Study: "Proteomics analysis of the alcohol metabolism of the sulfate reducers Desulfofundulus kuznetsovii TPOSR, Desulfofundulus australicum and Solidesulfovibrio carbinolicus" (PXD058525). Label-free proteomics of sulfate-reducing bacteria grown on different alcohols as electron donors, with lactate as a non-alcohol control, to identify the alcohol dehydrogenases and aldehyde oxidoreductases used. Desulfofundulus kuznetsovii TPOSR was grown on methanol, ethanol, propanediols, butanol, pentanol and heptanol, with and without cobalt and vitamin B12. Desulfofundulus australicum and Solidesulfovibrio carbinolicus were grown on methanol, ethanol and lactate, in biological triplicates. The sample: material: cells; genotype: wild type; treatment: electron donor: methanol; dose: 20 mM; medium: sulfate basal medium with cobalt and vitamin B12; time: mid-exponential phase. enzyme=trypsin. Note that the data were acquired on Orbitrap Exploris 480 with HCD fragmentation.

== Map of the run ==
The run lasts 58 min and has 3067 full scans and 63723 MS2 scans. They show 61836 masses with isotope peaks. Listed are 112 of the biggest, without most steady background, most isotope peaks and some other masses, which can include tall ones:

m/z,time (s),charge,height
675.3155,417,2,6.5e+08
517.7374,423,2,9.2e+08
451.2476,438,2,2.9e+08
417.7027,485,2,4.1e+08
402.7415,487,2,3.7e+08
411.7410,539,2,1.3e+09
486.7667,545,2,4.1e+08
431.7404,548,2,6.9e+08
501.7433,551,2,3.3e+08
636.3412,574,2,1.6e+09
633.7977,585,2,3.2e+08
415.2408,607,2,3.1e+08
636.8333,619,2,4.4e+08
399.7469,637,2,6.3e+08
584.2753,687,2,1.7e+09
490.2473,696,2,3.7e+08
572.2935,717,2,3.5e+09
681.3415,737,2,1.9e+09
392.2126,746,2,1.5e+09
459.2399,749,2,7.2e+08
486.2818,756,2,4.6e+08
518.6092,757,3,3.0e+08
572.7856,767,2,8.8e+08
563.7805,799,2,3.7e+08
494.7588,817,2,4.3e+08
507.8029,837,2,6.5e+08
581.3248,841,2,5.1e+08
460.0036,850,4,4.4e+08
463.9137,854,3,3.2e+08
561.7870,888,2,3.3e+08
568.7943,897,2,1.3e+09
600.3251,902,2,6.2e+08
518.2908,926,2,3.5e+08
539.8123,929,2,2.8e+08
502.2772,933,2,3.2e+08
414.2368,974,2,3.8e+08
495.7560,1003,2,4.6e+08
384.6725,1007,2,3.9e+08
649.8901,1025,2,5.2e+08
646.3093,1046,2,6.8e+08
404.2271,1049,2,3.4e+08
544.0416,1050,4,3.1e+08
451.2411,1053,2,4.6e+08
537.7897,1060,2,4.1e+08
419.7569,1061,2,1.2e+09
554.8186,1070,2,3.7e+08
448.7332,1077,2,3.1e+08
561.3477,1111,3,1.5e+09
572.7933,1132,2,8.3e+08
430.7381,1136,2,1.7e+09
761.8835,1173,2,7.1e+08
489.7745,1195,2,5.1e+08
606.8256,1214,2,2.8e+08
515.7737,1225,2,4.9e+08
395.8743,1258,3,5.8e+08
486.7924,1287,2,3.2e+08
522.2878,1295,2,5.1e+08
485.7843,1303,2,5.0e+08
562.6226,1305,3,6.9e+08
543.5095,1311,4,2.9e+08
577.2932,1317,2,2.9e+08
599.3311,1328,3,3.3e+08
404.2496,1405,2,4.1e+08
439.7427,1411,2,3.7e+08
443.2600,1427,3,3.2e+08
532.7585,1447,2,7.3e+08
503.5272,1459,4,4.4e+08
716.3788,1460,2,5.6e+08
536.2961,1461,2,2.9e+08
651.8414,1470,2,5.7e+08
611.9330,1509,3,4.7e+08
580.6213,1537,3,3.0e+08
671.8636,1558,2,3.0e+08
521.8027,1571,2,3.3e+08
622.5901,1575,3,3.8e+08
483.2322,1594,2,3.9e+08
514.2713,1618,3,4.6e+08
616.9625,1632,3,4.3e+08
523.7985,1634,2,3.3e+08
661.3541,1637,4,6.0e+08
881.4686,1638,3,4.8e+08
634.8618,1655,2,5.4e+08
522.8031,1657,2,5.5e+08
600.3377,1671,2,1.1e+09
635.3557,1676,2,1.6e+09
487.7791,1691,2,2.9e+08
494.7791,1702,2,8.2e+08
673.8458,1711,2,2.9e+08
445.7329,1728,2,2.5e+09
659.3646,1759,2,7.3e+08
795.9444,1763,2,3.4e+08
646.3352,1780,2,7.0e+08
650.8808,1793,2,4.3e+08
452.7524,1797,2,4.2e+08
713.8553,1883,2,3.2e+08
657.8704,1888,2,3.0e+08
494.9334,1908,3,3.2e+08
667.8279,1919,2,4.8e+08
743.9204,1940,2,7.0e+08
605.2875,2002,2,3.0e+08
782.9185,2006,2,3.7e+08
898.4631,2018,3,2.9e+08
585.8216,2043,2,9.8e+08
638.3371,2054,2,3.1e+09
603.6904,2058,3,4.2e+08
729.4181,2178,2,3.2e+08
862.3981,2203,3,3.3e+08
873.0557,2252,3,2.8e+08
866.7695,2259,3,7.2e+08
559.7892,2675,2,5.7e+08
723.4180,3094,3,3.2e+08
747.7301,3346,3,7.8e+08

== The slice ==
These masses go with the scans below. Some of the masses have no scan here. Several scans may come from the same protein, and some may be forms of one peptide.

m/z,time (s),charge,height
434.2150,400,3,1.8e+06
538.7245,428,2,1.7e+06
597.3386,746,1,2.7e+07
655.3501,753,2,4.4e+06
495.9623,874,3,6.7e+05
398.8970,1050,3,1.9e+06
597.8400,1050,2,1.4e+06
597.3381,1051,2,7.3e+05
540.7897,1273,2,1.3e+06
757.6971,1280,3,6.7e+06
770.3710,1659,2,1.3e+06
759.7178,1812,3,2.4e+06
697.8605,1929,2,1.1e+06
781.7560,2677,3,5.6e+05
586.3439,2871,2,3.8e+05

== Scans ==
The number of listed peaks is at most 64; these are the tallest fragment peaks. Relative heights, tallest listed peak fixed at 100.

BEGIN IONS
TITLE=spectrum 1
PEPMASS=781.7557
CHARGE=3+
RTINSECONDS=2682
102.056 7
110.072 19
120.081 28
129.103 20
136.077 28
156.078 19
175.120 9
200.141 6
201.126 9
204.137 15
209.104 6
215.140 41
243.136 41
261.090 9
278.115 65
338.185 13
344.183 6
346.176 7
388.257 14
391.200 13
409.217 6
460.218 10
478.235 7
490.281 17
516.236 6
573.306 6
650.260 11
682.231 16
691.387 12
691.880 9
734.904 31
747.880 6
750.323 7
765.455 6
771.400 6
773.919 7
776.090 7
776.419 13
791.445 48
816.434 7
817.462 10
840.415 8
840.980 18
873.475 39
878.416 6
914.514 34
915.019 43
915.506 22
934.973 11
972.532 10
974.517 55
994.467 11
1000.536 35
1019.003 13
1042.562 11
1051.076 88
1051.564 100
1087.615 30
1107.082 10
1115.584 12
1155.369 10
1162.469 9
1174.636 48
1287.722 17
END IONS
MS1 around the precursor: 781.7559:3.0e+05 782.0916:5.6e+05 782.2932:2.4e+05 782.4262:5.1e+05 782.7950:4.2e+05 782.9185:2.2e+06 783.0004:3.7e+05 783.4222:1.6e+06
What each peak is: [(102.06, "immonium E"), (120.08, "immonium F"), (175.12, "y1"), (215.14, "a2"), (243.14, "b2"), (344.18, "b3"), (490.28, "y4"), (516.24, "b5"), (691.39, "y12^2+"), (734.90, "y13^2+"), (791.45, "y14^2+"), (817.46, "y7"), (840.98, "y15^2+"), (914.51, "y16^2+"), (915.02, "y16^2+ isotope"), (1000.54, "y18^2+"), (1115.58, "y20^2+")]
Best candidate: LETGDFVLSPRPVDLVDLAMR 0.99

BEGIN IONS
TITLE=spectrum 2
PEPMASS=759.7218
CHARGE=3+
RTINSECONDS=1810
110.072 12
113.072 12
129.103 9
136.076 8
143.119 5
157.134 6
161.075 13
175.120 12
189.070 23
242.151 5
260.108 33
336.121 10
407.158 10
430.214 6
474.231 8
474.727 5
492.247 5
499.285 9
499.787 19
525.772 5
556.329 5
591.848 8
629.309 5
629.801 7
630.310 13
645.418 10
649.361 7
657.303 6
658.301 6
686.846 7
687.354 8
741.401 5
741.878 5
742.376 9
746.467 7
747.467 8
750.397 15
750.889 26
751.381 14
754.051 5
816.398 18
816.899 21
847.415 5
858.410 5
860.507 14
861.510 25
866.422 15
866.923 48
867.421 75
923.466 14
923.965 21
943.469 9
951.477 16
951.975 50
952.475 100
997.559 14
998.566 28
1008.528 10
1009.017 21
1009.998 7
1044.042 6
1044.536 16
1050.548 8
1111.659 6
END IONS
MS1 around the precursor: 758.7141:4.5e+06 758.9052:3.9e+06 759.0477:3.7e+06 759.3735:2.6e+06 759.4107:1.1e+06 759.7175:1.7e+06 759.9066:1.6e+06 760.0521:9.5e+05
What each peak is: [(110.07, "immonium H"), (175.12, "y1"), (525.77, "y10^2+"), (754.05, "p-NH3^3+"), (847.42, "y17^2+"), (1050.55, "y10")]
Best candidate: QGLALTGETAADVPEHVIGDAGR 0.35
Likely also present: GYDALHNTPLFIR [z=2] - b3 336.12, b4 407.16, b6 657.30, y8 997.56

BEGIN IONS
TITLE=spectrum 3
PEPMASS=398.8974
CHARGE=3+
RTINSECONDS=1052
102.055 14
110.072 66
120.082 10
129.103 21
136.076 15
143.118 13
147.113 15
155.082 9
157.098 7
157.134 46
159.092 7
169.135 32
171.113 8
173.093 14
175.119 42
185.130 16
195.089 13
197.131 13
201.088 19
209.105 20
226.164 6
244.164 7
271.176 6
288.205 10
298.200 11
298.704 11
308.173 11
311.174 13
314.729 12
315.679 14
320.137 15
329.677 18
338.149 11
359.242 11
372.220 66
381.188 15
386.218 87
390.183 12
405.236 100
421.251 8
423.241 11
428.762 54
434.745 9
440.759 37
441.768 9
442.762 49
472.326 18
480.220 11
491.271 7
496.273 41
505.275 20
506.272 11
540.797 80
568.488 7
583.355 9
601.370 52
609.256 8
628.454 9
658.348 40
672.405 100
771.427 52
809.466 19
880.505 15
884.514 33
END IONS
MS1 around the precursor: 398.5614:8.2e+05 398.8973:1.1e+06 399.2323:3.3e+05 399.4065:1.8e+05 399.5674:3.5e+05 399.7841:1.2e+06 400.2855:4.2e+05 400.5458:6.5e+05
What each peak is: [(102.06, "immonium E"), (110.07, "immonium H"), (157.13, "a2"), (173.09, "int AE-CO"), (175.12, "y1"), (185.13, "b2"), (201.09, "int AE"), (209.11, "int AH"), (271.18, "y2-NH3"), (288.21, "y2"), (320.14, "int EAH-H2O"), (338.15, "int EAH"), (359.24, "y3"), (405.24, "y7^2+"), (440.76, "y8^2+"), (472.33, "y4"), (496.27, "y9-H2O^2+"), (505.28, "y9^2+"), (540.80, "y10^2+"), (583.36, "y5-H2O"), (601.37, "y5"), (672.41, "y6"), (809.47, "y7"), (880.51, "y8")]
Best candidate: LAEAHAELAIR picked at isotope +1 0.99

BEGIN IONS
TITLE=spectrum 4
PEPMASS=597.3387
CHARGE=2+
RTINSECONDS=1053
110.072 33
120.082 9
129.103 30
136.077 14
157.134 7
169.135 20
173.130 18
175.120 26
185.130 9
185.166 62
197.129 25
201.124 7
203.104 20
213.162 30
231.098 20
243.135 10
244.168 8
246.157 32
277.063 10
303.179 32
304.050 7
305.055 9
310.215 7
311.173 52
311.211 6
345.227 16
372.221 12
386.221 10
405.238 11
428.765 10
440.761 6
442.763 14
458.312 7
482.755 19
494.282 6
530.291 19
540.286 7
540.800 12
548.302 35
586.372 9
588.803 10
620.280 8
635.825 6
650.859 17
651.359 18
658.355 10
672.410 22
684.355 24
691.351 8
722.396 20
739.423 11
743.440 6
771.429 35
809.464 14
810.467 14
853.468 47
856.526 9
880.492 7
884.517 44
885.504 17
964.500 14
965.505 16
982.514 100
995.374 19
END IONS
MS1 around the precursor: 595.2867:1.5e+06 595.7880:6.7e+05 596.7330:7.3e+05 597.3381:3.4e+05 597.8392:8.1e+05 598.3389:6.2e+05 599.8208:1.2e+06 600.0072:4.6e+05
What each peak is: [(110.07, "immonium H"), (157.13, "a2"), (175.12, "y1"), (185.13, "b2"), (405.24, "y7^2+"), (440.76, "y8^2+"), (540.80, "y10^2+"), (672.41, "y6"), (809.46, "y7"), (810.47, "y7 isotope"), (880.49, "y8")]
Best candidate: LAEAHAELAIR 0.90

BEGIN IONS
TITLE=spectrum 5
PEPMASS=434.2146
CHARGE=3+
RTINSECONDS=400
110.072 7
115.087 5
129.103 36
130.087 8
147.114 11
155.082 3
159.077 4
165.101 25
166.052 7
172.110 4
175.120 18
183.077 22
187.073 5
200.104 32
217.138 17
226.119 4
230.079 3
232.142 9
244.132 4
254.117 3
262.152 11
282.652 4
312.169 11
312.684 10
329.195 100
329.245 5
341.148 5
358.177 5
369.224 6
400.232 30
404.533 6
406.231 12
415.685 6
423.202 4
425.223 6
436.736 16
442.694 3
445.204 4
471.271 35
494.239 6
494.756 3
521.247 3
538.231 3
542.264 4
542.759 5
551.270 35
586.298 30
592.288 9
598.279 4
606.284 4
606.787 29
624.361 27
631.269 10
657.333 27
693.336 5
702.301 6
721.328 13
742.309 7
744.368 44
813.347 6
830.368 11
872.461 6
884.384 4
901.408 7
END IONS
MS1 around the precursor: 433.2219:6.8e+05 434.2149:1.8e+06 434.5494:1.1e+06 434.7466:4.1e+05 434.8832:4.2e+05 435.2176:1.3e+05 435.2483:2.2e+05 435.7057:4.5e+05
What each peak is: no ion series assigned
Best candidate: no confident match

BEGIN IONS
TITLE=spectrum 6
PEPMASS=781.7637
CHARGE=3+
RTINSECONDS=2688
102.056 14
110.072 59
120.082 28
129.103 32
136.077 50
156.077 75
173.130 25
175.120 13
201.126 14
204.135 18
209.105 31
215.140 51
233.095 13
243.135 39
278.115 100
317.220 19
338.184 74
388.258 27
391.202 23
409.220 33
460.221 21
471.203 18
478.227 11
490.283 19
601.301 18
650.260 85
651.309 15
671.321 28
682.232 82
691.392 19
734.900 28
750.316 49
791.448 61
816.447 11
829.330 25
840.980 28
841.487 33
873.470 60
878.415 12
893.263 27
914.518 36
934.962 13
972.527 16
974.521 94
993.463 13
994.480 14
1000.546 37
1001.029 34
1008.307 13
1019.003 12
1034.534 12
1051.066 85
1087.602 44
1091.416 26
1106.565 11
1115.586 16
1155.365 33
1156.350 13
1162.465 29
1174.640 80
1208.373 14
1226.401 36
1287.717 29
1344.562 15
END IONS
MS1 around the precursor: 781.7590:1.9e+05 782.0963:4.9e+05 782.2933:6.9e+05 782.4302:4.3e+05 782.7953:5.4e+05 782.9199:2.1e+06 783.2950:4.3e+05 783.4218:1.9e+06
Same precursor as scan 1 and at about the same time. Shared peaks include scan 1's y4, y12^2+, y13^2+, y14^2+, y15^2+, y16^2+, y18^2+ and y20^2+.
What each peak is: [(102.06, "immonium E"), (120.08, "immonium F"), (175.12, "y1"), (215.14, "a2"), (243.14, "b2"), (490.28, "y4"), (691.39, "y12^2+"), (734.90, "y13^2+"), (791.45, "y14^2+"), (840.98, "y15^2+"), (841.49, "y15^2+ isotope"), (914.52, "y16^2+"), (1000.55, "y18^2+"), (1051.07, "y19^2+"), (1115.59, "y20^2+")]
Best candidate: LETGDFVLSPRPVDLVDLAMR 0.90

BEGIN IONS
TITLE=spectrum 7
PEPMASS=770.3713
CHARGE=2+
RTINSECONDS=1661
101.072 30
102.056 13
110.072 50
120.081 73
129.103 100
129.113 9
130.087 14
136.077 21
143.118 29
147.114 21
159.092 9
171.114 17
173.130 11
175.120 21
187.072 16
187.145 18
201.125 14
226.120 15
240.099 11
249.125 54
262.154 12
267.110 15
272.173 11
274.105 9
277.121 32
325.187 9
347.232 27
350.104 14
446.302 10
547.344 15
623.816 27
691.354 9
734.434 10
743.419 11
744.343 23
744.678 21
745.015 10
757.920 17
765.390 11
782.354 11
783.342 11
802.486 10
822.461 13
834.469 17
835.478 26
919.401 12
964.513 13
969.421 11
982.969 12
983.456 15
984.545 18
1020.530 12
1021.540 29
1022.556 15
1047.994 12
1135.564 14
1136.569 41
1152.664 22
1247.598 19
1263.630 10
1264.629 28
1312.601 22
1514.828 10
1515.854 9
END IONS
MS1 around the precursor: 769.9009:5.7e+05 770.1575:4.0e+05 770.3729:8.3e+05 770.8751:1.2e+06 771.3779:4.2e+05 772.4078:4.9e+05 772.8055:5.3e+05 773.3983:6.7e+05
What each peak is: [(101.07, "immonium Q"), (102.06, "immonium E"), (120.08, "immonium F"), (129.10, "y1-H2O"), (130.09, "y1-NH3"), (147.11, "y1"), (159.09, "immonium W"), (249.13, "a2"), (277.12, "b2"), (347.23, "y3"), (446.30, "y4"), (547.34, "y5"), (623.82, "y11-NH3^2+"), (834.47, "y7"), (1020.53, "y9"), (1135.56, "y10"), (1263.63, "y11")]
Best candidate: FEQDGETWTVTVK 0.99

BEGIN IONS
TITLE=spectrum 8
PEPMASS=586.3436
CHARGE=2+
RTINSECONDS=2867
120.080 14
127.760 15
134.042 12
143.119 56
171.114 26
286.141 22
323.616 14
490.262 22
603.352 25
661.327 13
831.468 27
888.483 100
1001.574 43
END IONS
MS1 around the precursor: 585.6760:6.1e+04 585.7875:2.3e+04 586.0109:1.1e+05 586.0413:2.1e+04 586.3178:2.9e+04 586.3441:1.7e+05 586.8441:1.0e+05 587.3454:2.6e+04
What each peak is: [(143.12, "a2"), (171.11, "b2"), (286.14, "int LGD"), (490.26, "y4"), (603.35, "y5"), (831.47, "y7"), (888.48, "y8"), (1001.57, "y9")]
Best candidate: GILGDLLDLSR 0.99

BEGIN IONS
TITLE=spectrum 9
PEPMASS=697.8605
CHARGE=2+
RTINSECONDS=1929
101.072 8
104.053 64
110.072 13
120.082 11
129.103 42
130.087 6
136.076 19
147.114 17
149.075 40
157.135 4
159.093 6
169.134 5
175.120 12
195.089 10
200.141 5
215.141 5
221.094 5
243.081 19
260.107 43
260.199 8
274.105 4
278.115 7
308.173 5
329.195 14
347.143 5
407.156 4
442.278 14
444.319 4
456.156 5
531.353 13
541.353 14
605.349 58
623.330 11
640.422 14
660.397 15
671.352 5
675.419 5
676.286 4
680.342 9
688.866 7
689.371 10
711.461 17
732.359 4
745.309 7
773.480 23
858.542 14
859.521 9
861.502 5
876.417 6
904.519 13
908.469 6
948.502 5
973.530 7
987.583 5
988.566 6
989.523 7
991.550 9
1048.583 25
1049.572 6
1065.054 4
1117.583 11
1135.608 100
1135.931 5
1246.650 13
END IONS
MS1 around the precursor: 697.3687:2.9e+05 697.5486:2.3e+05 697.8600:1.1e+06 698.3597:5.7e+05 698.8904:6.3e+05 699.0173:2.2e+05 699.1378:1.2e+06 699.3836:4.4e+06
What each peak is: [(101.07, "immonium Q"), (104.05, "immonium M"), (129.10, "y1-H2O"), (130.09, "y1-NH3"), (147.11, "y1"), (243.08, "b2-NH3"), (260.11, "b2"), (260.20, "y2"), (347.14, "b3"), (444.32, "y4"), (531.35, "y5"), (623.33, "y12-H2O^2+"), (660.40, "y6"), (773.48, "y7"), (904.52, "y8"), (973.53, "y9-H2O"), (991.55, "y9"), (1048.58, "y10"), (1117.58, "y11-H2O"), (1135.61, "y11"), (1246.65, "y12-NH3")]
Best candidate: MQSGSMLESALLK 0.99

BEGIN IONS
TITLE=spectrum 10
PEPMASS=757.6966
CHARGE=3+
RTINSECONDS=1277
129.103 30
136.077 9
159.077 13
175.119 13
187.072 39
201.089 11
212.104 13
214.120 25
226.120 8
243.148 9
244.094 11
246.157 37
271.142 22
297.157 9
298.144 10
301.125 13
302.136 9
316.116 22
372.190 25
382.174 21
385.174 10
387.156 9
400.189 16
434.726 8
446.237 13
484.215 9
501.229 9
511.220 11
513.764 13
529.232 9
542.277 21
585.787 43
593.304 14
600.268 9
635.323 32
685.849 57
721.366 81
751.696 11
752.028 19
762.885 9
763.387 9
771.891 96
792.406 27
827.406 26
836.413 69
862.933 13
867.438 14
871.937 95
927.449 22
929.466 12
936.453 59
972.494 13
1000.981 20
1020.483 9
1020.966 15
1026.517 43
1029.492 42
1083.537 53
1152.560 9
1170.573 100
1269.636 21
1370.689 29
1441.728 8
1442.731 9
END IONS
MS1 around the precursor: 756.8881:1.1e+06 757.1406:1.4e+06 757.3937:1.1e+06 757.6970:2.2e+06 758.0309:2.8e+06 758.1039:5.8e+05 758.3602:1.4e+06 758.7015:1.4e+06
What each peak is: [(159.08, "int GE-CO"), (175.12, "y1"), (187.07, "int GE"), (201.09, "int EA"), (214.12, "b3"), (243.15, "a4"), (246.16, "y2"), (271.14, "b4"), (297.16, "y5^2+"), (302.14, "int AET"), (316.12, "int GEE"), (372.19, "a5"), (382.17, "b5-H2O"), (387.16, "int GEEA"), (400.19, "b5"), (446.24, "y4"), (511.22, "b6-H2O"), (513.76, "y9^2+"), (529.23, "b6"), (542.28, "y10^2+"), (585.79, "y11^2+"), (593.30, "y5"), (600.27, "b7"), (635.32, "y12^2+"), (685.85, "y13^2+"), (721.37, "y6"), (751.70, "p-H2O^3+"), (752.03, "p-NH3^3+"), (762.89, "y15-H2O^2+"), (763.39, "y15-NH3^2+"), (771.89, "y15^2+"), (792.41, "y7"), (827.41, "y16-H2O^2+"), (836.41, "y16^2+"), (862.93, "y17-H2O^2+"), (871.94, "y17^2+"), (927.45, "y18-H2O^2+"), (929.47, "y8"), (936.45, "y18^2+"), (1000.98, "y19^2+"), (1020.48, "y20-H2O^2+"), (1020.97, "y20-NH3^2+"), (1026.52, "y9"), (1029.49, "y20^2+"), (1083.54, "y10"), (1152.56, "y11-H2O"), (1170.57, "y11"), (1269.64, "y12"), (1370.69, "y13"), (1441.73, "y14"), (1442.73, "y14 isotope")]
Best candidate: GGVGEEAETATVSGPHAQFAEAR 0.99

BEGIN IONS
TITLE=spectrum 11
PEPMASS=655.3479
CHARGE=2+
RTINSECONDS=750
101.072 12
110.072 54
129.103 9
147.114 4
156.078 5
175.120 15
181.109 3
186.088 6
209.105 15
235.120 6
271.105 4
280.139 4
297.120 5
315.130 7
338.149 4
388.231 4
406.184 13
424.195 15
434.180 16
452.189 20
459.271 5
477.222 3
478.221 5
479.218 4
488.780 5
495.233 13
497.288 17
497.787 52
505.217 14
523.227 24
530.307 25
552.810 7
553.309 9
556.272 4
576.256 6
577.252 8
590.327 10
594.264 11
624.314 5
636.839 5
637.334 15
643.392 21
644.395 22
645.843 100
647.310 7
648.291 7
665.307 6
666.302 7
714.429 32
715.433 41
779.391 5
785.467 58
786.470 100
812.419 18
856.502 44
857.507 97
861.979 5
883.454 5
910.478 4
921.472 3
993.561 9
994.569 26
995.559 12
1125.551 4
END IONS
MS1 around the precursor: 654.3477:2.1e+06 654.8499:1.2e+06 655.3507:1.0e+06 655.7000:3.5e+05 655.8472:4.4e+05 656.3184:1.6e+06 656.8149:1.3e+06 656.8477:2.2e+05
What each peak is: [(101.07, "immonium Q"), (110.07, "immonium H"), (175.12, "y1"), (812.42, "y7"), (883.45, "y8"), (1125.55, "y11")]
Best candidate: LAGGQAPQGHAFR 0.35
Likely also present: EGQHAAAIAANVR [z=2] - b3 315.13, y3 388.23, b4 452.19, y4 459.27, b5 523.23, y5 530.31, b6 594.26, y6 643.39, y7 714.43, y8 785.47, y9 856.50, y10 993.56

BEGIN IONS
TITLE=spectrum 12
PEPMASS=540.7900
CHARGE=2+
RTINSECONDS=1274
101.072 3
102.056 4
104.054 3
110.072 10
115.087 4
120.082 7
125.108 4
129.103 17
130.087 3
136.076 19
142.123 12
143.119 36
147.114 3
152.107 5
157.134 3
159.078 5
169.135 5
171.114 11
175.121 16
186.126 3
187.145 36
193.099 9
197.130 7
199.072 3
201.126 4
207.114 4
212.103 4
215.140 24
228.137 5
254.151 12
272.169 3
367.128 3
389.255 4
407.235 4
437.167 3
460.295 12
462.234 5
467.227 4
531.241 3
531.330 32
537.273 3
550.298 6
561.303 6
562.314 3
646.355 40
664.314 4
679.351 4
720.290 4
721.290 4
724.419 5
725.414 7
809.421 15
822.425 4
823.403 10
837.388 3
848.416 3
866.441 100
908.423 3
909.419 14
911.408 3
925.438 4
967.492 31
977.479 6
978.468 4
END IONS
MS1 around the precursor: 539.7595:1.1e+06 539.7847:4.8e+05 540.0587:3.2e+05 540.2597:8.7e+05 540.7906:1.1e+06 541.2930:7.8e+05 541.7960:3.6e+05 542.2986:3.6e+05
What each peak is: [(136.08, "immonium Y"), (159.08, "int TG"), (175.12, "y1"), (187.15, "a2"), (197.13, "b2-H2O"), (215.14, "b2"), (254.15, "b3-H2O"), (389.26, "y3"), (437.17, "int TGYD"), (460.30, "y4"), (531.33, "y5"), (646.36, "y6"), (809.42, "y7"), (866.44, "y8"), (967.49, "y9")]
Best candidate: LTGYDAATLR 0.99

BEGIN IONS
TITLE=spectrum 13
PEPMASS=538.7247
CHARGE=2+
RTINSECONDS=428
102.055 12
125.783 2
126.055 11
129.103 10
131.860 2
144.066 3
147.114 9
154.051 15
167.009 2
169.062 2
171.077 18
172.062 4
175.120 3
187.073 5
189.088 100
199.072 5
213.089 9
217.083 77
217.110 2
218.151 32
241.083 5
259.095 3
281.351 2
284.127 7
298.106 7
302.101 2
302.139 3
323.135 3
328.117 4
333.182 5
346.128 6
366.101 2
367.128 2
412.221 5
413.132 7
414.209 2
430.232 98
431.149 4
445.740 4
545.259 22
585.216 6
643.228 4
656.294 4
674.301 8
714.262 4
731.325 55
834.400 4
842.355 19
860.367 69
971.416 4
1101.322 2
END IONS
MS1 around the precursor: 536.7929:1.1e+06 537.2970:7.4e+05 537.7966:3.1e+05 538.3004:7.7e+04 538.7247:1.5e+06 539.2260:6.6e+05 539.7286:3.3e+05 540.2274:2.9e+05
What each peak is: [(102.06, "immonium E"), (129.10, "y1-H2O"), (147.11, "y1"), (169.06, "int EG-H2O"), (187.07, "int EG"), (189.09, "a2"), (199.07, "b2-H2O"), (213.09, "int DP"), (217.08, "b2"), (218.15, "y2"), (241.08, "int EE-H2O"), (259.10, "int EE"), (284.13, "int PDA"), (302.10, "int GED"), (328.12, "b3-H2O"), (333.18, "y3"), (346.13, "b3"), (412.22, "y4-H2O"), (430.23, "y4"), (545.26, "y5"), (656.29, "y6-H2O"), (674.30, "y6"), (731.33, "y7"), (842.36, "y8-H2O"), (860.37, "y8")]
Best candidate: SEEGEDPDAK 0.99

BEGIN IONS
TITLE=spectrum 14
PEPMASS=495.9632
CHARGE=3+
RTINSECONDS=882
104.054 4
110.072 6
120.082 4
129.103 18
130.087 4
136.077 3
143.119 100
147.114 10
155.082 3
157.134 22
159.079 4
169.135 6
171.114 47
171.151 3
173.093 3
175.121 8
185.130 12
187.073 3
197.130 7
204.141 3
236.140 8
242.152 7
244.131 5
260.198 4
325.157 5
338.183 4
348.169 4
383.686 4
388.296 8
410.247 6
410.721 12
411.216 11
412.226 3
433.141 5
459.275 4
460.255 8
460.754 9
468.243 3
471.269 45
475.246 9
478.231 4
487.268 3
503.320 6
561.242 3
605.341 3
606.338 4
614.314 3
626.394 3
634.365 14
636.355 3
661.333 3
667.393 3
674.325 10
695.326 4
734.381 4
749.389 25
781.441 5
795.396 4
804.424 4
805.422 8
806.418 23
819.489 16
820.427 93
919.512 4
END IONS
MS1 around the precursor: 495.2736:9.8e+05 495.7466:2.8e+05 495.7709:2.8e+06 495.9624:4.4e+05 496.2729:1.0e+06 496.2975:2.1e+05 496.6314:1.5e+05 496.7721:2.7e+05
What each peak is: [(110.07, "immonium H"), (175.12, "y1"), (236.14, "y5^2+"), (410.25, "b9^2+"), (471.27, "y5"), (503.32, "b5-H2O"), (667.39, "y7"), (781.44, "y9"), (819.49, "b9")]
Best candidate: KLHAALAGGPVPAGAR 0.90
Likely also present: AVADMDKLK [z=2] - y1 147.11, b2 171.11, b3 242.15, y2 260.20, y3 388.30, y5 634.37, y6 749.39, y7 820.43

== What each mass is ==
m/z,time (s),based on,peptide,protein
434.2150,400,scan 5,unknown,-
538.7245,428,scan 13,SEEGEDPDAK,Uncharacterized protein (A0A4P6HMU5)
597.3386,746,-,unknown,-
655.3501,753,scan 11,LAGGQAPQGHAFR (only a guess),"histidine kinase (A0A4P6HTU8), if the peptide is right"
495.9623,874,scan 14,KLHAALAGGPVPAGAR,histidine kinase (A0A4P6HNA7)
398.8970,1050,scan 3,LAEAHAELAIR picked at isotope +1,histidine kinase (A0A4P6HNA7)
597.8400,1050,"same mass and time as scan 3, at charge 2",LAEAHAELAIR picked at isotope +1,histidine kinase (A0A4P6HNA7)
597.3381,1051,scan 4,LAEAHAELAIR,histidine kinase (A0A4P6HNA7)
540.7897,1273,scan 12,LTGYDAATLR,histidine kinase (A0A4P6HTU8)
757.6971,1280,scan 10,GGVGEEAETATVSGPHAQFAEAR,Uncharacterized protein (A0A4P6HMU5)
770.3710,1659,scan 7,FEQDGETWTVTVK,Uncharacterized protein (A0A4P6HMU5)
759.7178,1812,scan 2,QGLALTGETAADVPEHVIGDAGR (only a guess),"histidine kinase (A0A4P6HTU8), if the peptide is right"
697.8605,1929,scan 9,MQSGSMLESALLK,histidine kinase (A0A4P6HNA7)
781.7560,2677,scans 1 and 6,LETGDFVLSPRPVDLVDLAMR,histidine kinase (A0A4P6HNA7)
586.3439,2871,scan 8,GILGDLLDLSR,histidine kinase (A0A4P6HTU8)

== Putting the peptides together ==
- Scans 1, 3, 4, 6, 9 and 14: 4 peptides of histidine kinase (C3Y92_13115, A0A4P6HNA7, Solidesulfovibrio carbinolicus). These scans cover residues 1-13, 129-139, 219-239 and 254-269 of its 383 residues.
- Scans 7, 10 and 13: 3 peptides of Uncharacterized protein (C3Y92_15505, A0A4P6HMU5, Solidesulfovibrio carbinolicus). These scans cover residues 52-74, 90-102 and 120-129 of its 175 residues.
- Scans 8 and 12: 2 peptides of histidine kinase (C3Y92_17275, A0A4P6HTU8, Solidesulfovibrio carbinolicus). These scans cover residues 129-138 and 322-332 of its 820 residues. Scans 2 and 11 may belong here too.